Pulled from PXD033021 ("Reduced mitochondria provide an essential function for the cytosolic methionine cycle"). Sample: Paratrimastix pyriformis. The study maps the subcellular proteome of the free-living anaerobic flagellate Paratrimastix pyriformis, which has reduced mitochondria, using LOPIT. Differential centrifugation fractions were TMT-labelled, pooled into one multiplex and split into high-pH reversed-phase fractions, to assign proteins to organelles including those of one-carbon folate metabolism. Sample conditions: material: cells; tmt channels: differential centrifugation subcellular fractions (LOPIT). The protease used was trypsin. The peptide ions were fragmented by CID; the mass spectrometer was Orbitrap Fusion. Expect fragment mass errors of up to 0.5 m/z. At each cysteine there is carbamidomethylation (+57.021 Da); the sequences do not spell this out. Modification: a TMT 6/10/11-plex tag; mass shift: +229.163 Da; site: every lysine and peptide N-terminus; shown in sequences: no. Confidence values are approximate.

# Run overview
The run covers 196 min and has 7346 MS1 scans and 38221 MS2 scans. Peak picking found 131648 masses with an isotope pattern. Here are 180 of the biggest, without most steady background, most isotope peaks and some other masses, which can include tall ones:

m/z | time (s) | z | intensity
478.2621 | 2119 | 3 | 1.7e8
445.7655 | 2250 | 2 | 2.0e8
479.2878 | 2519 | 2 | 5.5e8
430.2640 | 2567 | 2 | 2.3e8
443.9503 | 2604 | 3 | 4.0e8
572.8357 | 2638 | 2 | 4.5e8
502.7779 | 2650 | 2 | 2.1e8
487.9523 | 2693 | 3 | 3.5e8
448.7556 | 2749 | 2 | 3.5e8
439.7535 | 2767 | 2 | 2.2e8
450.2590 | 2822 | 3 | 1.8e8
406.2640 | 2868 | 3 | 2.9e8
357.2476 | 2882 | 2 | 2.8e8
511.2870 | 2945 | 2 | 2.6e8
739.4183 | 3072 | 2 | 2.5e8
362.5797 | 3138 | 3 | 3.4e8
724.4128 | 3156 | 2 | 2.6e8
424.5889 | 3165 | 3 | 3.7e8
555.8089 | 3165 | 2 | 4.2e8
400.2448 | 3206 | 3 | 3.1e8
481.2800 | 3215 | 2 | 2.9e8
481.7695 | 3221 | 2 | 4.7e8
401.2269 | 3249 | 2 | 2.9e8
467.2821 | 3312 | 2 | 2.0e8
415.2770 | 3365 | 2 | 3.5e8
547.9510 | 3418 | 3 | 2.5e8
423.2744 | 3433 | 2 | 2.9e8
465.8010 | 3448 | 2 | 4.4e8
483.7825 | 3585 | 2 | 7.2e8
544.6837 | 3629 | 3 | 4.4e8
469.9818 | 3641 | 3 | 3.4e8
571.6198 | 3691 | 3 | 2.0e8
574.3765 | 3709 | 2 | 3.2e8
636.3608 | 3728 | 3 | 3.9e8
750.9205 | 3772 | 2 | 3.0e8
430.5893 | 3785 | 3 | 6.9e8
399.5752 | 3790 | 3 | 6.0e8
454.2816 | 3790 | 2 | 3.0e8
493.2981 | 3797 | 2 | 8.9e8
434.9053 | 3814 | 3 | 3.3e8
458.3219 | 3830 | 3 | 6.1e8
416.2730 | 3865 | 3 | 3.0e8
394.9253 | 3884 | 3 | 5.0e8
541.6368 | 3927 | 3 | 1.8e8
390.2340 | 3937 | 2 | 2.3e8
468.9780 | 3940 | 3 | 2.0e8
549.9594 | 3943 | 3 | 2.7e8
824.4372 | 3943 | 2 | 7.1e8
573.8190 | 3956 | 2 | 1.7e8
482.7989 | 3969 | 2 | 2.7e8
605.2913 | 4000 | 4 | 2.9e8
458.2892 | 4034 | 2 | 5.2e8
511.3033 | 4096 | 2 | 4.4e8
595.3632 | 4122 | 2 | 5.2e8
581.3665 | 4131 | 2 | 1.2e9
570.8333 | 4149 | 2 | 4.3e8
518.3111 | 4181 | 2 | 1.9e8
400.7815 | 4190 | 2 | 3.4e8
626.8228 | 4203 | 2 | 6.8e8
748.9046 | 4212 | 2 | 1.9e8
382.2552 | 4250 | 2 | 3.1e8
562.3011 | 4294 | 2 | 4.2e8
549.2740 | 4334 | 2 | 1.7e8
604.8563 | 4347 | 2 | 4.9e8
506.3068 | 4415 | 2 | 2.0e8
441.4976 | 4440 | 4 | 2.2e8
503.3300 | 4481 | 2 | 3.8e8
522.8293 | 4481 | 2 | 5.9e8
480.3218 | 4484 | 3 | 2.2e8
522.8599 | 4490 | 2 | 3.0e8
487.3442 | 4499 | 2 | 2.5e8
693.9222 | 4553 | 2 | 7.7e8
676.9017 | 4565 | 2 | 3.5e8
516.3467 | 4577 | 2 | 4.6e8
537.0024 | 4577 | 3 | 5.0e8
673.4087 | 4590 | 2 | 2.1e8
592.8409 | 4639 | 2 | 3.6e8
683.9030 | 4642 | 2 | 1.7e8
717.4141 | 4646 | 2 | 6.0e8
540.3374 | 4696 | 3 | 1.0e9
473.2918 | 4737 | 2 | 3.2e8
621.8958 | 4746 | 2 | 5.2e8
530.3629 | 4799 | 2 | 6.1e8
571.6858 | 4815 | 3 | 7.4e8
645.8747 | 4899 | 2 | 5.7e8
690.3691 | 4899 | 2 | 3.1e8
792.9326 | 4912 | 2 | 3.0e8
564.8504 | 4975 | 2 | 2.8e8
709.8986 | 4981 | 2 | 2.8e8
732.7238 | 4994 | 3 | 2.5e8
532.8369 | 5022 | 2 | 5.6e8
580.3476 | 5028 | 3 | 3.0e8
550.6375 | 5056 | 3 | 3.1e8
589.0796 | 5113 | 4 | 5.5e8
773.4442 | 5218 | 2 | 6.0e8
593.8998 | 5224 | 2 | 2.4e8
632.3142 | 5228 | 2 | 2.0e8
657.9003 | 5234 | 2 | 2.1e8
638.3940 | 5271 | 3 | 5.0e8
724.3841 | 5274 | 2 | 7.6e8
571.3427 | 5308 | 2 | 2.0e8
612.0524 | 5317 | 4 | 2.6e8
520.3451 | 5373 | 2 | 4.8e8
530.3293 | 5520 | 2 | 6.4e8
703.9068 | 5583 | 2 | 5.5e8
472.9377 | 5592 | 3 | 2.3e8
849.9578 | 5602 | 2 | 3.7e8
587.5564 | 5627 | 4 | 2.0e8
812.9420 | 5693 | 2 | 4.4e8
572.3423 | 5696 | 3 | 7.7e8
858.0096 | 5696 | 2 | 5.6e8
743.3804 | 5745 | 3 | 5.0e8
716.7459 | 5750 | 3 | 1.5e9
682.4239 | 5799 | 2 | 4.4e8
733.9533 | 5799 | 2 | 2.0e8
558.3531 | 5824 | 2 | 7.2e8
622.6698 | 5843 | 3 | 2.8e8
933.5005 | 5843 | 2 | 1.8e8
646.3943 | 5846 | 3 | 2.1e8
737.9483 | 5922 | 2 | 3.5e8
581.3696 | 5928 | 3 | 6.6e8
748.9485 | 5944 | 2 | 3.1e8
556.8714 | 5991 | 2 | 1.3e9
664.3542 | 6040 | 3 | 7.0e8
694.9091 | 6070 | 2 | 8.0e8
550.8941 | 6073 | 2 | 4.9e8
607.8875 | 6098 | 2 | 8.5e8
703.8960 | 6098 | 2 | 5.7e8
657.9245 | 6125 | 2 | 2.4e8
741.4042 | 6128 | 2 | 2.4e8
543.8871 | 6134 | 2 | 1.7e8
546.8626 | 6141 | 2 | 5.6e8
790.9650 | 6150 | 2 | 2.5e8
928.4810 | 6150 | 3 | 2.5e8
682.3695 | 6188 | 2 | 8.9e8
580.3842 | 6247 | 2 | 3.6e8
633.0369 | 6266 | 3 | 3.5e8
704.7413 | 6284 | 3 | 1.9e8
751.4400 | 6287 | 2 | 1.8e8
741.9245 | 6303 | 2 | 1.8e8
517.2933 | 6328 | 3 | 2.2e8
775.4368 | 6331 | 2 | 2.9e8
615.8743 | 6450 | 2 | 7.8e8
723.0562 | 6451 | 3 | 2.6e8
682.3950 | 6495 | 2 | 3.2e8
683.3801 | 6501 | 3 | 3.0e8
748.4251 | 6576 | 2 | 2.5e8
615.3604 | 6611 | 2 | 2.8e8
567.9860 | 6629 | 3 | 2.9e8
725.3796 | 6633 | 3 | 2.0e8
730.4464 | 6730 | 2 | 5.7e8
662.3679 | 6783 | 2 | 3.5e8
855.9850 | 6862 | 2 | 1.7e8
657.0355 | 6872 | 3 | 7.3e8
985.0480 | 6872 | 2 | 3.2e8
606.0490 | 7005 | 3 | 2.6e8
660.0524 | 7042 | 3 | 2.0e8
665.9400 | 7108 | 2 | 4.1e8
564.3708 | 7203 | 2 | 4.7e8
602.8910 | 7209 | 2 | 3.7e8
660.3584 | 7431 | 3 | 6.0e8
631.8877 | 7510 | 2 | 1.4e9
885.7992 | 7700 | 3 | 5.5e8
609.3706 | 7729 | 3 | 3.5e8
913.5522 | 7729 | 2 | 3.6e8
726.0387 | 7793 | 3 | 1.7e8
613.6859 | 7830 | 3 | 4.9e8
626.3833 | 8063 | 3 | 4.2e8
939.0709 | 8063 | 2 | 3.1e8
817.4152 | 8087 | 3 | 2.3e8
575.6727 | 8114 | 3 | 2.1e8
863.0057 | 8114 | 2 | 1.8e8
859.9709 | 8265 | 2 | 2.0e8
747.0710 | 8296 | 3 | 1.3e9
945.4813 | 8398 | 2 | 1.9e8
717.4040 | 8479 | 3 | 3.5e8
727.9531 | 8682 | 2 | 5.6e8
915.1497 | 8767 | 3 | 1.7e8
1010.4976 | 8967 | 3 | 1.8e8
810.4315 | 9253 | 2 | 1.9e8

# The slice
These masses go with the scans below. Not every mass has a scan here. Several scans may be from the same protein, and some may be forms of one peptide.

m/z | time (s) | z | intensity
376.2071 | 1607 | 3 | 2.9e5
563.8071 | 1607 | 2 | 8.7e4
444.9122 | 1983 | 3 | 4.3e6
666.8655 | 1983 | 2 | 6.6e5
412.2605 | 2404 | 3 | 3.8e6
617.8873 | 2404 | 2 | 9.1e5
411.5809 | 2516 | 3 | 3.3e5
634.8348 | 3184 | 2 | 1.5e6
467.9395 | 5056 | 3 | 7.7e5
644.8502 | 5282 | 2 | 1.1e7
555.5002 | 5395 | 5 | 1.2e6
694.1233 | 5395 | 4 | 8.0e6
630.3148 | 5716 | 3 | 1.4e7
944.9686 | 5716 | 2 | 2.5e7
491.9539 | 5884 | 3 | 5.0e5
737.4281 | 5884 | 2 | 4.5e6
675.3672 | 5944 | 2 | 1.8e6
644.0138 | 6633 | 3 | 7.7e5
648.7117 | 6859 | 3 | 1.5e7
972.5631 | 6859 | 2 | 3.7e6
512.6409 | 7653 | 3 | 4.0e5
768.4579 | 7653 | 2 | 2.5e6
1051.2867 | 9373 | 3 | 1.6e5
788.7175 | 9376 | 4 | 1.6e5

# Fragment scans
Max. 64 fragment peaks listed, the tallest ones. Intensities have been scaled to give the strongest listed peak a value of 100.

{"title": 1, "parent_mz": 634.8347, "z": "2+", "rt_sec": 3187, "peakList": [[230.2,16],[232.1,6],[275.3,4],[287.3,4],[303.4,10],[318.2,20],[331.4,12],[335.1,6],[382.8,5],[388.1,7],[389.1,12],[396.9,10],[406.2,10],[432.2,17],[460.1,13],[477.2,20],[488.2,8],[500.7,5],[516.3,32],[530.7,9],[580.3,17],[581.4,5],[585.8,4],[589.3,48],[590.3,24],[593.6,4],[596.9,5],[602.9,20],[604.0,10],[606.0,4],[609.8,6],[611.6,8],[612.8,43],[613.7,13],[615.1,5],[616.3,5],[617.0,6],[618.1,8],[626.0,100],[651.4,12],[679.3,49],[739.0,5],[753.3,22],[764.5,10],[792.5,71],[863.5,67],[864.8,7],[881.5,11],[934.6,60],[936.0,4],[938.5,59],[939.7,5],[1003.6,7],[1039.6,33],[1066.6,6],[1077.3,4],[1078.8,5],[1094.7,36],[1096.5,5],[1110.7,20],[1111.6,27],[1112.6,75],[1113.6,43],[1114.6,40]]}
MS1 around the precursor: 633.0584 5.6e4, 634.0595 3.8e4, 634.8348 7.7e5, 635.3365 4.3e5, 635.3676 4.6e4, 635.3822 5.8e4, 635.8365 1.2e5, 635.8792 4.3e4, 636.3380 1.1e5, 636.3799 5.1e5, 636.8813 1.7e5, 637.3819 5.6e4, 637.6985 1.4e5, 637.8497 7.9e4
Candidate peptides:
1. TGQYIAACR [99%]
Fragment ions: 303.4 a1; 331.4 b1; 335.1 y2; 389.1 y3-NH3; 406.2 y3; 460.1 y4-NH3; 477.2 y4; 516.3 b3; 590.3 y5; 626.0 precursor-H2O^2; 651.4 a4; 679.3 b4; 753.3 y6; 764.5 a5; 792.5 b5; 863.5 b6; 881.5 y7; 934.6 b7; 938.5 y8; 1066.6 a8

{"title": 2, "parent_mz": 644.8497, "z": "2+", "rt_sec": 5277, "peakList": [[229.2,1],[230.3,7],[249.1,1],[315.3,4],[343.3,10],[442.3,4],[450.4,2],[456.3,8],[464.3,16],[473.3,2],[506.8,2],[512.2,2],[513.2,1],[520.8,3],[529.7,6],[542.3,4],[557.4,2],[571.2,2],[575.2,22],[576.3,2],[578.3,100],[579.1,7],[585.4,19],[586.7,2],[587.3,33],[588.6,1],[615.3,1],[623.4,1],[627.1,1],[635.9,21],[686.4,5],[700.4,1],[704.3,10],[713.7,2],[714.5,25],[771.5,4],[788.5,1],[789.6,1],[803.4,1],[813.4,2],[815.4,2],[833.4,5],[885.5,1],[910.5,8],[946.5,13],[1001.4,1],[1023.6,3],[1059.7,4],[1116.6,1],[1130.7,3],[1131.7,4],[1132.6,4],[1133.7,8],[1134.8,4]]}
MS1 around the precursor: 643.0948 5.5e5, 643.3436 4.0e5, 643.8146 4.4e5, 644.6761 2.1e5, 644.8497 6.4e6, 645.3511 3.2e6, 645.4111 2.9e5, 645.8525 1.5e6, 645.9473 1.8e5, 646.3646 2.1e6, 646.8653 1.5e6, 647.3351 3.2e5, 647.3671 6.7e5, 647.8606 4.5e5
Candidate peptides:
1. LLEEGRLDD [98%]
Fragment ions: 249.1 y2; 315.3 a1; 343.3 b1; 456.3 b2; 464.3 b6^2; 520.8 b7^2; 575.2 y5; 576.3 y5 13C; 578.3 b8^2; 585.4 b3; 635.9 precursor-H2O^2; 686.4 y6-H2O; 704.3 y6; 714.5 b4; 771.5 b5; 833.4 y7; 910.5 b6-NH3; 946.5 y8; 1023.6 b7-NH3

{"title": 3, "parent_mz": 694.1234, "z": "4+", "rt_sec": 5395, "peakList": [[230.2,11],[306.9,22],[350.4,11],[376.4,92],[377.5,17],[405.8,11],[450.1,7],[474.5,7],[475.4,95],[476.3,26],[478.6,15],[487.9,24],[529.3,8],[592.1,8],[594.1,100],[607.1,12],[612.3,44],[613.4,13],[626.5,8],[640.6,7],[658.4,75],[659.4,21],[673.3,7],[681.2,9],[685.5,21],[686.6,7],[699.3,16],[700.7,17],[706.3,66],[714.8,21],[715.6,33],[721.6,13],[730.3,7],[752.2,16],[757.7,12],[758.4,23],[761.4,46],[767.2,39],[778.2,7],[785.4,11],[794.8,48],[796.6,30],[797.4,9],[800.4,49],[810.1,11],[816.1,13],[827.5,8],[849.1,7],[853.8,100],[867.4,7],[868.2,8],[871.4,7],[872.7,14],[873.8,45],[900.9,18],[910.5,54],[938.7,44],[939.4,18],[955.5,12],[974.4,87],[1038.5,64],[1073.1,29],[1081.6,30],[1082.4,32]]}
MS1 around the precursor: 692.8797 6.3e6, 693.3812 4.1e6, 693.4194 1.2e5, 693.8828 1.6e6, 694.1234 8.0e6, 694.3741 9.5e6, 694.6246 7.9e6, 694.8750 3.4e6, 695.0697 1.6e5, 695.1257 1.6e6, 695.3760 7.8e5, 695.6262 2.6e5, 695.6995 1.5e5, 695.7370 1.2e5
Candidate peptides:
1. VISECRPDEIYNLGAQSHVK [99%]
Fragment ions: 306.9 y3^2; 350.4 y4^2; 376.4 y1; 377.5 y1 13C; 450.1 y6^2; 475.4 y2; 476.3 y2 13C; 478.6 y7^2; 487.9 b6^2; 529.3 b3; 592.1 y9^2; 594.1 b8^2; 612.3 y3; 613.4 y3 13C; 640.6 b4-H2O; 658.4 b4; 659.4 b4 13C; 673.3 y10^2; 699.3 y4; 714.8 b10^2; 730.3 y11^2; 767.2 b18^3; 778.2 y18^3; 794.8 y12^2; 796.6 b11^2; 800.4 b19^3 or b5-H2O; 816.1 y19^3; 827.5 y5; 853.8 b12^2; 900.9 y14^2 or b13-H2O^2; 938.7 b14^2; 955.5 y7; 974.4 b6 or b15^2; 1038.5 b16^2; 1081.6 b17^2

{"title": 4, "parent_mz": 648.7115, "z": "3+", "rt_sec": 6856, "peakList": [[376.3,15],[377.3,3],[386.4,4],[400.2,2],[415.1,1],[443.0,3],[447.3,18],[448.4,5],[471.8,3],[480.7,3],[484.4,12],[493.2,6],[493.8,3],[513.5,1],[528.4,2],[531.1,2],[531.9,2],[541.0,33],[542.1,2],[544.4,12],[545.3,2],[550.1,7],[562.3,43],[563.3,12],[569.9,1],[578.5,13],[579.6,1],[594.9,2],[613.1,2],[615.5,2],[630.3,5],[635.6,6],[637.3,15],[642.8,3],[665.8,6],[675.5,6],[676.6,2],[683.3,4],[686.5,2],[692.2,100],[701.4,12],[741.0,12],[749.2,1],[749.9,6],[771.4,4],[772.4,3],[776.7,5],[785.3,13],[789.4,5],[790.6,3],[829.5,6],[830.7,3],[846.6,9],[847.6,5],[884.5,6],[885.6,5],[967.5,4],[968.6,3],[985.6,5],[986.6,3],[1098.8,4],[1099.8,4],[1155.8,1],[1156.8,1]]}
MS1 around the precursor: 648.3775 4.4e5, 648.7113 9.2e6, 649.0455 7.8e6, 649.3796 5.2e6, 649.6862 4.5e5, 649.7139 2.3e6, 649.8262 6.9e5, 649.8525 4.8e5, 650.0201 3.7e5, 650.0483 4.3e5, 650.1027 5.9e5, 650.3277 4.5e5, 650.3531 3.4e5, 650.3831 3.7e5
Candidate peptides:
1. GLQNELTLGNLDAK [99%]
Fragment ions: 376.3 y1; 377.3 y1 13C; 400.2 b2; 447.3 y2; 448.4 y2 13C; 484.4 b7-H2O^2; 528.4 b3; 541.0 b8-H2O^2; 544.4 y3-H2O; 562.3 y3; 563.3 y3 13C; 578.5 b9^2 or y9-H2O^2; 675.5 y4; 676.6 y4 13C; 692.2 b11^2; 771.4 b5; 785.3 b13^2; 789.4 y5; 790.6 y5 13C; 846.6 y6; 847.6 y6 13C; 884.5 b6; 985.6 b7; 986.6 b7 13C; 1098.8 b8

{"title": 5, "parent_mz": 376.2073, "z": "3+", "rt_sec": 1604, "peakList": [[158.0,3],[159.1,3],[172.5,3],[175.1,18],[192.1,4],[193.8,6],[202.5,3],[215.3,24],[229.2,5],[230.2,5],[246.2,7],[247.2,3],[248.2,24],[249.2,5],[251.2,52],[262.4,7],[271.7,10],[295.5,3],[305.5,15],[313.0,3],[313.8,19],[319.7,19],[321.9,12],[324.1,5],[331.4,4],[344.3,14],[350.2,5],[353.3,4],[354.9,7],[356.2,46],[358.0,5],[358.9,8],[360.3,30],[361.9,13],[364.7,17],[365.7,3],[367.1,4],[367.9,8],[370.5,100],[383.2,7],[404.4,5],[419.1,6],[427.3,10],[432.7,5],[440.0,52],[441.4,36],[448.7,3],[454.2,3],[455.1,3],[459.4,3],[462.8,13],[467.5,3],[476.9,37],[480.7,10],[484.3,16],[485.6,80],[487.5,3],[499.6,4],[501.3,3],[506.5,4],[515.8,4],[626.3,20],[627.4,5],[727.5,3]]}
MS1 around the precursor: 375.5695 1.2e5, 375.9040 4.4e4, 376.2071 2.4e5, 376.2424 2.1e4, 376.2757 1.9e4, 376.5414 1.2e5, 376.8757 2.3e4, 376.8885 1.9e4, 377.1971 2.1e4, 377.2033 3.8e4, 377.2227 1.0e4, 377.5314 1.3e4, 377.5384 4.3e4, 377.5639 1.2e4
Candidate peptides:
1. RDWGHAR [99%]
Fragment ions: 159.1 imm(W); 175.1 y1; 246.2 y2; 251.2 b2^2; 313.8 y5^2; 344.3 b3^2; 370.5 precursor-H2O^3; 383.2 y3; 441.4 b5^2; 476.9 b6^2; 484.3 b2-NH3; 501.3 b2; 626.3 y5; 627.4 y5 13C

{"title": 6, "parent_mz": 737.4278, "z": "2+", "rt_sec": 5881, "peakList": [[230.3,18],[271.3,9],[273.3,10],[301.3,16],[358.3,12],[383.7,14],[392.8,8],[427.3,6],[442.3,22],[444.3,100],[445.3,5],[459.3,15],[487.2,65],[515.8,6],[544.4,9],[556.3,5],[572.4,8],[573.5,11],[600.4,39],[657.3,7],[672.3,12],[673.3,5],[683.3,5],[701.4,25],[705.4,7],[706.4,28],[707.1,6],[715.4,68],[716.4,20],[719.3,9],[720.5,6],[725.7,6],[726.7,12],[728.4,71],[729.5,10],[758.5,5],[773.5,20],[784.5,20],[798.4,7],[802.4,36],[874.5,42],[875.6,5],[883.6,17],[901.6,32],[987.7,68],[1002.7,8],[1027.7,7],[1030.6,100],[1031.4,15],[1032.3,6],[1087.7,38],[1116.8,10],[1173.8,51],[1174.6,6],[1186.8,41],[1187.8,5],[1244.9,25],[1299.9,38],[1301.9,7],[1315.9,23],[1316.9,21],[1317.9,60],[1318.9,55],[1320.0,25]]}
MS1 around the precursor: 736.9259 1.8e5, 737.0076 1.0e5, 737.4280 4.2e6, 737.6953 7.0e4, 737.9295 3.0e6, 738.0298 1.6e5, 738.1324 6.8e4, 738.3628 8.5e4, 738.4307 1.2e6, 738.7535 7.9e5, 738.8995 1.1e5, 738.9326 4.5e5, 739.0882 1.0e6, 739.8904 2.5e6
Candidate peptides:
1. AGELTTVEGVIR [99%]
Fragment ions: 271.3 y2-NH3; 273.3 a1; 301.3 b1; 358.3 b2; 427.3 y4-NH3; 444.3 y4; 445.3 y4 13C; 459.3 a3; 487.2 b3; 556.3 y5-NH3; 572.4 a4; 573.5 y5; 600.4 b4; 672.3 y6; 673.3 y6 13C; 683.3 b5-H2O; 701.4 b5; 728.4 precursor-H2O^2; 773.5 y7; 784.5 b6-H2O; 802.4 b6; 874.5 y8; 875.6 y8 13C; 883.6 b7-H2O; 901.6 b7; 987.7 y9; 1002.7 a8; 1030.6 b8; 1087.7 b9; 1116.8 y10; 1173.8 y11; 1174.6 y11 13C; 1186.8 b10; 1187.8 b10 13C; 1299.9 b11

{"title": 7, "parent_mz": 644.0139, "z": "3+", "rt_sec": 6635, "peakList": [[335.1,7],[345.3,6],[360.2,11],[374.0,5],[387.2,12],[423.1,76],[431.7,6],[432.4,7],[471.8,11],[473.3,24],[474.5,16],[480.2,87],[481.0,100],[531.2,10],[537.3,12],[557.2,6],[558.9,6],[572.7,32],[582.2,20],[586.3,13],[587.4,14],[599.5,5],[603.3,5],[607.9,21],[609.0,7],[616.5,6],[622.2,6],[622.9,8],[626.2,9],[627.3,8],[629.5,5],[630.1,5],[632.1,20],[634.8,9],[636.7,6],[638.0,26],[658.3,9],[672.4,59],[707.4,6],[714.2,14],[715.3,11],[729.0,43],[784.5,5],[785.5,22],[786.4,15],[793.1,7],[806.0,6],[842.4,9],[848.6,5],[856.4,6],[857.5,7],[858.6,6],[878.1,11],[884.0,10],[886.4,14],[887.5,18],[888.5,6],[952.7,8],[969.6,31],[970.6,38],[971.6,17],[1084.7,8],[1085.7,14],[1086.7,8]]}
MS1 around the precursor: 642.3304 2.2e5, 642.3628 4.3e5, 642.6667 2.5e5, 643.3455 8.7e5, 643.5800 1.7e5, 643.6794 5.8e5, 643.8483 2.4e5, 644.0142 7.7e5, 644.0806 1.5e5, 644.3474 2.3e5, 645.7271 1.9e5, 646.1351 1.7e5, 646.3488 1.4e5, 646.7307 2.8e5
Candidate peptides:
1. DRPMDDLAAQIIGGAR with an M+2 precursor [50%]
2. DRPMDDLAAQ(+0.98)IIGGAR with an M+1 precursor [45%]
Fragment ions under the best match: 345.3 b1; 360.2 y4; 423.1 b5^2; 473.3 y5; 480.2 b6^2; 572.7 b8^2; 586.3 y6; 607.9 b9^2; 714.2 y7 or y14^2; 785.5 y8; 842.4 b14^2; 856.4 y9; 969.6 y10; 1084.7 y11

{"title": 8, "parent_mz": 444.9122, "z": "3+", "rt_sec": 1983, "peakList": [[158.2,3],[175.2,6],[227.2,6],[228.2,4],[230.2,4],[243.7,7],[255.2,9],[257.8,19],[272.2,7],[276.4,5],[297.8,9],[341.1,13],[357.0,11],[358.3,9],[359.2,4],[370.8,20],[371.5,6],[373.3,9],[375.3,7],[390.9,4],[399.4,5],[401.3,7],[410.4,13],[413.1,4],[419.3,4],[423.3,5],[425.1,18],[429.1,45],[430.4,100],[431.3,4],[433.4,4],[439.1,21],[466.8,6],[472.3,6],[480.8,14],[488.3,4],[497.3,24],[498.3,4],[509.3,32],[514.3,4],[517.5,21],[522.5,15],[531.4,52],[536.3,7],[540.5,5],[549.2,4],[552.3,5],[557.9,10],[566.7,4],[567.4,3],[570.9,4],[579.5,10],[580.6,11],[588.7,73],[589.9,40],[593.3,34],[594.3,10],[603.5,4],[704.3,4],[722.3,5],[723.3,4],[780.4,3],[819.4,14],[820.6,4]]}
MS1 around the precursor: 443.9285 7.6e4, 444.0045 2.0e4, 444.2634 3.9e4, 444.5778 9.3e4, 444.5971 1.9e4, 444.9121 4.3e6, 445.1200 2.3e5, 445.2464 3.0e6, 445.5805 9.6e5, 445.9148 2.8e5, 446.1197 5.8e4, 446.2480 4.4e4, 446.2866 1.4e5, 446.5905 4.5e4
Candidate peptides:
1. QRPEGYTPR [99%]
Fragment ions: 175.2 y1; 255.2 y2-NH3; 257.8 b2^2; 272.2 y2; 358.3 b1; 370.8 b4^2; 373.3 y3; 399.4 b5^2; 410.4 y7^2; 439.1 precursor-H2O^3; 480.8 b6^2; 488.3 y8^2; 497.3 b2-NH3; 498.3 b2-NH3 13C; 514.3 b2; 522.5 b7-H2O^2; 531.4 b7^2; 536.3 y4; 593.3 y5; 594.3 y5 13C; 722.3 y6; 819.4 y7; 820.6 y7 13C

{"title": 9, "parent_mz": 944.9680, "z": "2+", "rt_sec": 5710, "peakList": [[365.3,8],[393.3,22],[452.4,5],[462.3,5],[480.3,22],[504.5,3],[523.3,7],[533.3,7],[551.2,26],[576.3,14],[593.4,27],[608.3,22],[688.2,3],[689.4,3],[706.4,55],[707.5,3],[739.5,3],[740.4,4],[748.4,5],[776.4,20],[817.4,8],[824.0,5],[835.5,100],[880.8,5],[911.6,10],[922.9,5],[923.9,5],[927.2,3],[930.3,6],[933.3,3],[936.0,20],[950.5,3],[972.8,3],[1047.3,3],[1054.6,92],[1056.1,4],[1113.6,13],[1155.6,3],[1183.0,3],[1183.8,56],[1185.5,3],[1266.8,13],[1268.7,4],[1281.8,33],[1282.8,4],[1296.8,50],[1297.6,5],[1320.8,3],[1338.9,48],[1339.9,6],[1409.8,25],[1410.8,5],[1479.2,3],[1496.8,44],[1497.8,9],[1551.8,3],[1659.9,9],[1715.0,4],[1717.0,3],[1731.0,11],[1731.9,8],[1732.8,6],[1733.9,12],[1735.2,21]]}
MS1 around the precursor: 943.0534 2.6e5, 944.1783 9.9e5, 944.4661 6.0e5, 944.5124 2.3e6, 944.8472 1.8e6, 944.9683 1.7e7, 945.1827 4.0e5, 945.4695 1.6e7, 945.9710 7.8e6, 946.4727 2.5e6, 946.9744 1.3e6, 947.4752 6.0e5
Candidate peptides:
1. YSAGPAYDELPTGYR [99%]
Fragment ions: 365.3 a1; 393.3 b1; 452.4 a2; 462.3 b2-H2O; 480.3 b2; 523.3 a3; 533.3 b3-H2O; 551.2 b3; 576.3 y5-NH3; 593.4 y5; 608.3 b4; 689.4 y6-NH3; 706.4 y6; 707.5 y6 13C; 748.4 a6; 776.4 b6; 817.4 y7-H2O; 835.5 y7; 911.6 a7; 936.0 precursor-H2O^2; 950.5 y8; 1054.6 b8; 1113.6 y9; 1155.6 a9; 1183.8 b9; 1268.7 a10; 1281.8 y11; 1282.8 y11 13C; 1296.8 b10; 1297.6 b10 13C; 1320.8 y12-H2O; 1338.9 y12; 1339.9 y12 13C; 1409.8 y13; 1410.8 y13 13C; 1496.8 y14; 1497.8 y14 13C; 1551.8 b13; 1715.0 b14

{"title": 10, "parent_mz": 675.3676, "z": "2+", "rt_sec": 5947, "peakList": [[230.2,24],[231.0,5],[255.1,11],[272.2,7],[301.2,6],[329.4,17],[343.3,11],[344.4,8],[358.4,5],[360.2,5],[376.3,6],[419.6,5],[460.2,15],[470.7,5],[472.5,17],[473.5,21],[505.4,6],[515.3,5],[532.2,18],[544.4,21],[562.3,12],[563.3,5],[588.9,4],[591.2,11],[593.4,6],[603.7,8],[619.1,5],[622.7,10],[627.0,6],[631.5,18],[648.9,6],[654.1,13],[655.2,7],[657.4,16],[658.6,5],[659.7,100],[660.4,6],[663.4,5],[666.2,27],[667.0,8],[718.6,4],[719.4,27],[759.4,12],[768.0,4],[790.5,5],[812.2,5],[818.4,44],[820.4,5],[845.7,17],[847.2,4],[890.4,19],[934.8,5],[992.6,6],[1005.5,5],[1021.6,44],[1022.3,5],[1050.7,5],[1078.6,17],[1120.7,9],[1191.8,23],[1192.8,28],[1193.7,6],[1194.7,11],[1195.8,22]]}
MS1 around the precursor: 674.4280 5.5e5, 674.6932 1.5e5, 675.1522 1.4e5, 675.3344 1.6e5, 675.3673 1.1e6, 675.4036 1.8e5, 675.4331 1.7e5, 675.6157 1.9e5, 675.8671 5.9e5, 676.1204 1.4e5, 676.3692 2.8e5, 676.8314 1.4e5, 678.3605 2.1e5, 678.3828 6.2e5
Candidate peptides:
1. VMMQVPYPR [99%]
Fragment ions: 255.1 y2-NH3; 272.2 y2; 301.2 a1; 329.4 b1; 460.2 b2; 515.3 y4-NH3; 532.2 y4; 591.2 b3; 631.5 y5; 666.2 precursor-H2O^2; 719.4 b4; 759.4 y6; 790.5 a5; 818.4 b5; 890.4 y7; 1021.6 y8; 1078.6 b7

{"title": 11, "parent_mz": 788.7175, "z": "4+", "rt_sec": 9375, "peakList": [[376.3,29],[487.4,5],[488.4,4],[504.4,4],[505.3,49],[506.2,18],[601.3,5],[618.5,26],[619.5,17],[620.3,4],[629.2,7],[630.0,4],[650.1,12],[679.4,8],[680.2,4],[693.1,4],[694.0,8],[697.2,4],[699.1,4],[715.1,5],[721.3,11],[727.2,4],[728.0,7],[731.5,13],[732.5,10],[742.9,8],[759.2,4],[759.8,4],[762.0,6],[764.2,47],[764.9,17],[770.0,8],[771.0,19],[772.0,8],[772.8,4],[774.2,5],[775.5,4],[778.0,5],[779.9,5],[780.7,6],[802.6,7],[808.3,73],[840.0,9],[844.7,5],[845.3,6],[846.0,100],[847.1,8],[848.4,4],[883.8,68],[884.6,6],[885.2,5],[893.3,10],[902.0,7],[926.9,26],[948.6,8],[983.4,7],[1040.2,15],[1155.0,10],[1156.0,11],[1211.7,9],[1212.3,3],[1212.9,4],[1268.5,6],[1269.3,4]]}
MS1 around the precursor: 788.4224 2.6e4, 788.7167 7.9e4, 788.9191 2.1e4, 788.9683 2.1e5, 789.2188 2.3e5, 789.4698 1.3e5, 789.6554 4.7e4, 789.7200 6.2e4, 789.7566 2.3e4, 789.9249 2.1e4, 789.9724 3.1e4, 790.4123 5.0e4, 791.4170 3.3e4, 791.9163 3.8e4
Candidate peptides:
1. KTALITGITGQDGSYLTELLLEK [99%]
Fragment ions: 376.3 y1; 505.3 y2; 506.2 y2 13C; 618.5 y3; 679.4 b9^2; 731.5 y4; 948.6 y15^2; 1155.0 b18^2; 1211.7 b19^2

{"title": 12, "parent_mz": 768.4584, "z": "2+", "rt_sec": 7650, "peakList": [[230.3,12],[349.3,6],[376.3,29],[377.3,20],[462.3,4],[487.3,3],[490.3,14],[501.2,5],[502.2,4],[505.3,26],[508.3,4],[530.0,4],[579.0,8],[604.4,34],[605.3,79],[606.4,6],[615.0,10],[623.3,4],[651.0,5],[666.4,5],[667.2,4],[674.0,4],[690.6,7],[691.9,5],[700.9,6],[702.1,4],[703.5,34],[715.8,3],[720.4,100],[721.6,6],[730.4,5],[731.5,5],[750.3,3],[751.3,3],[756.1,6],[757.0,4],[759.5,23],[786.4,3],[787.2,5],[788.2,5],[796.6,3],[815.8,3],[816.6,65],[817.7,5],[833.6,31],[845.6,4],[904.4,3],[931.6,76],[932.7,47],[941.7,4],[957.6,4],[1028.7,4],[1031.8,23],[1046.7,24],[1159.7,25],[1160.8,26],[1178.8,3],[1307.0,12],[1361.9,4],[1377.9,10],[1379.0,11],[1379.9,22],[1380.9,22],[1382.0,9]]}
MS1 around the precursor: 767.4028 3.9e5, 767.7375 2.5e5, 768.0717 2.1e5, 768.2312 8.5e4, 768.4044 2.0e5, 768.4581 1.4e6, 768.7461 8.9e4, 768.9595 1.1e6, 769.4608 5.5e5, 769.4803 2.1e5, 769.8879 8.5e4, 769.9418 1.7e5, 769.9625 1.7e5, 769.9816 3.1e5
Candidate peptides:
1. FLDDIVVEK [99%]
Fragment ions: 349.3 a1; 376.3 y1; 377.3 b1; 487.3 y2-H2O; 490.3 b2; 505.3 y2; 604.4 y3; 605.3 b3; 606.4 b3 13C; 703.5 y4; 720.4 b4; 759.5 precursor-H2O^2; 816.6 y5; 817.7 y5 13C; 833.6 b5; 931.6 y6; 932.7 y6 13C; 1028.7 y7-H2O; 1031.8 b7; 1046.7 y7; 1159.7 y8; 1160.8 b8

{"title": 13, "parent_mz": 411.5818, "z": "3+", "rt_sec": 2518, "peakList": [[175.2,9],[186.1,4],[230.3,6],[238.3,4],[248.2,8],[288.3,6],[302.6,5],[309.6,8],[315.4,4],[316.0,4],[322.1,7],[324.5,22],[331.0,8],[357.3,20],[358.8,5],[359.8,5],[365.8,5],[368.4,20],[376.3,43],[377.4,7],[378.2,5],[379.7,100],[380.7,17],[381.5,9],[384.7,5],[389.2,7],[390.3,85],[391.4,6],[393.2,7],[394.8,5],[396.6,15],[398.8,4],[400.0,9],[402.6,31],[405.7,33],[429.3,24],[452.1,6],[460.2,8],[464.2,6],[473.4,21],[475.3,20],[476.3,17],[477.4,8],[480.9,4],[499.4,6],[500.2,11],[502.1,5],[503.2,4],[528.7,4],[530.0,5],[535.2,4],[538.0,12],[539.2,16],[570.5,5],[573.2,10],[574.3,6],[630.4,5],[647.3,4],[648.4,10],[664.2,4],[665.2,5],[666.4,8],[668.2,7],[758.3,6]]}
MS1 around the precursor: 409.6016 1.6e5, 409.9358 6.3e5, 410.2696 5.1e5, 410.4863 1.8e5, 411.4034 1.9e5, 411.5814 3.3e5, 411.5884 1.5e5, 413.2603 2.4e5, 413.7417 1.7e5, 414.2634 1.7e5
Candidate peptides: no reliable match

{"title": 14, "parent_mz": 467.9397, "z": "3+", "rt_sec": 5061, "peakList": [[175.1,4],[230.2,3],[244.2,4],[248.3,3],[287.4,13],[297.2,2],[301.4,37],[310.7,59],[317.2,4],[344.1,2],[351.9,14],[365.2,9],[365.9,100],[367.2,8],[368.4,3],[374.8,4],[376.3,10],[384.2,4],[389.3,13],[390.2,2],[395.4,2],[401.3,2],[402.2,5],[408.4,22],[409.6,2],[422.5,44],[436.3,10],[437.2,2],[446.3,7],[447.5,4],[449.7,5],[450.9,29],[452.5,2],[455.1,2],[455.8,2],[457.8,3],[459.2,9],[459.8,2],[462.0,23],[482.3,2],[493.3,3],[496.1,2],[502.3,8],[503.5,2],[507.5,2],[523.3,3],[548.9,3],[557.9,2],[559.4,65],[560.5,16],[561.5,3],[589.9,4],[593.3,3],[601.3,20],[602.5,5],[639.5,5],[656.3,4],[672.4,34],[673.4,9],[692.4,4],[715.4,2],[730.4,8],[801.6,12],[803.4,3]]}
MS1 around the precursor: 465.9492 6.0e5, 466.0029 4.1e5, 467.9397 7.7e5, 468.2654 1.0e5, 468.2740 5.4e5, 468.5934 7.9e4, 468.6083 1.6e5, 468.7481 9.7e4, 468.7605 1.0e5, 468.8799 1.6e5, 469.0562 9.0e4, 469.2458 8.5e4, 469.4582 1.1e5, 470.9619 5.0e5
Candidate peptides:
1. SFHEIGITLR [99%]
Fragment ions: 175.1 y1; 301.4 b3^2; 317.2 b1; 365.9 b4^2; 389.3 y3; 390.2 y3 13C; 401.3 y7^2; 422.5 b5^2; 436.3 a2; 446.3 b2-H2O; 450.9 b6^2; 462.0 precursor-H2O^3; 502.3 y4; 503.5 y4 13C; 557.9 b8^2; 559.4 y5; 560.5 y5 13C; 601.3 b3; 602.5 b3 13C; 672.4 y6; 673.4 y6 13C; 730.4 b4; 801.6 y7

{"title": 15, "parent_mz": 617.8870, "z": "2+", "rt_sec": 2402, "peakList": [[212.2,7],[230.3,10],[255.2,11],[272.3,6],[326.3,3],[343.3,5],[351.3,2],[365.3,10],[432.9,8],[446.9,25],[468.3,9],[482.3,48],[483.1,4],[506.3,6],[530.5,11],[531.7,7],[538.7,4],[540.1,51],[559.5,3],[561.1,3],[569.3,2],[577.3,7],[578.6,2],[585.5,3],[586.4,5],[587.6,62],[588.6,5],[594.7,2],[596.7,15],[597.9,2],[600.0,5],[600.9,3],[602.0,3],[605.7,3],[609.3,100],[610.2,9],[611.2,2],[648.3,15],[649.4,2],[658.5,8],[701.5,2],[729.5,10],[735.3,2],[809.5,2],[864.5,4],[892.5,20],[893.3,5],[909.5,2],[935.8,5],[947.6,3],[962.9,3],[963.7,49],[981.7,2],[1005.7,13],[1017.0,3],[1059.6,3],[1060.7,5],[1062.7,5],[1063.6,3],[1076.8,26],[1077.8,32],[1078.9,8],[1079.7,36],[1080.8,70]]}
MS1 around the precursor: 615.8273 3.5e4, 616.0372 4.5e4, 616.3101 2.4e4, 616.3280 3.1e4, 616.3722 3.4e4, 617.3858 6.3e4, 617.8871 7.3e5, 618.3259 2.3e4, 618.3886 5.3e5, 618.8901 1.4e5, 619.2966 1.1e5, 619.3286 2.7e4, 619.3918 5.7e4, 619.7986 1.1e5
Candidate peptides:
1. KAAYAPR [99%]
Fragment ions: 255.2 y2-NH3; 272.3 y2; 343.3 y3; 446.9 b4^2; 482.3 b5^2; 506.3 y4; 559.5 a1; 577.3 y5; 609.3 precursor-H2O^2; 648.3 y6; 649.4 y6 13C; 658.5 b2; 701.5 a3; 729.5 b3; 892.5 b4; 963.7 b5; 1060.7 b6

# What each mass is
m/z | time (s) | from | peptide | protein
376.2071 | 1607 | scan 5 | RDWGHAR | GDP-mannose 4,6-dehydratase (A0ABQ8US38)
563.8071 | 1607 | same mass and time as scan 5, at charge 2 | RDWGHAR | GDP-mannose 4,6-dehydratase (A0ABQ8US38)
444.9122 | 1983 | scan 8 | QRPEGYTPR | SH3 domain-containing protein (A0ABQ8UF51)
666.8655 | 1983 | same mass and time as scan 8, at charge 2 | QRPEGYTPR | SH3 domain-containing protein (A0ABQ8UF51)
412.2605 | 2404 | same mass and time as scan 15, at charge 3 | KAAYAPR | PH domain-containing protein (A0ABQ8UIS6)
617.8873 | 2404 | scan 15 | KAAYAPR | PH domain-containing protein (A0ABQ8UIS6)
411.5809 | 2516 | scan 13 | unknown | -
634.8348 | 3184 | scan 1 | TGQYIAACR | SAM-dependent methyltransferase (A0ABQ8UFV0)
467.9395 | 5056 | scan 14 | SFHEIGITLR | GDP-mannose 4,6-dehydratase (A0ABQ8US38)
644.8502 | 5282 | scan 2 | LLEEGRLDD | GDP-mannose 4,6-dehydratase (A0ABQ8US38)
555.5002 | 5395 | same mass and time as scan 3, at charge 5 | VISECRPDEIYNLGAQSHVK | GDP-mannose 4,6-dehydratase (A0ABQ8US38)
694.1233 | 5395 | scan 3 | VISECRPDEIYNLGAQSHVK | GDP-mannose 4,6-dehydratase (A0ABQ8US38)
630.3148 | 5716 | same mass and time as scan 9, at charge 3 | YSAGPAYDELPTGYR | PH domain-containing protein (A0ABQ8UIS6)
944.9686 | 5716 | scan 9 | YSAGPAYDELPTGYR | PH domain-containing protein (A0ABQ8UIS6)
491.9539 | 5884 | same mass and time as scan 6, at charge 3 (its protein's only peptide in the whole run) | AGELTTVEGVIR | Zinc finger protein ZPR1 (A0ABQ8UQF1) (rests on one peptide)
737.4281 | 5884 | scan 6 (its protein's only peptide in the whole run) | AGELTTVEGVIR | Zinc finger protein ZPR1 (A0ABQ8UQF1) (rests on one peptide)
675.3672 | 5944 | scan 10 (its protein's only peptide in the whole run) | VMMQVPYPR | TM2 domain-containing protein (A0ABQ8UH91) (rests on one peptide)
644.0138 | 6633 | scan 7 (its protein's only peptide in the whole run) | DRPMDDLAAQIIGGAR with an M+2 precursor (uncertain) | NSFL1 cofactor p47 (A0ABQ8UTG2) (rests on one peptide)
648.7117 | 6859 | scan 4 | GLQNELTLGNLDAK | GDP-mannose 4,6-dehydratase (A0ABQ8US38)
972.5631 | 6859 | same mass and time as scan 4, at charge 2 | GLQNELTLGNLDAK | GDP-mannose 4,6-dehydratase (A0ABQ8US38)
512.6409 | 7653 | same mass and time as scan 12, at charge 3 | FLDDIVVEK | SAM-dependent methyltransferase (A0ABQ8UFV0)
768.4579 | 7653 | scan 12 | FLDDIVVEK | SAM-dependent methyltransferase (A0ABQ8UFV0)
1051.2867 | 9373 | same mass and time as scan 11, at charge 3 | KTALITGITGQDGSYLTELLLEK | GDP-mannose 4,6-dehydratase (A0ABQ8US38)
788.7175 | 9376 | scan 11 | KTALITGITGQDGSYLTELLLEK | GDP-mannose 4,6-dehydratase (A0ABQ8US38)

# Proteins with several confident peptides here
- Scans 1 and 12: 2 peptides of SAM-dependent methyltransferase (PAPYR_7326, A0ABQ8UFV0). These scans cover residues 13-21 and 76-84 of its 908 residues.
- Scans 2, 3, 4, 5, 11 and 14: 6 peptides of GDP-mannose 4,6-dehydratase (PAPYR_3351, A0ABQ8US38). These scans cover residues 22-44, 88-107, 227-247, 282-291 and 359-367 of its 367 residues.
- Scans 9 and 15: 2 peptides of PH domain-containing protein (PAPYR_4931, A0ABQ8UIS6). These scans cover residues 331-345 and 507-513 of its 525 residues.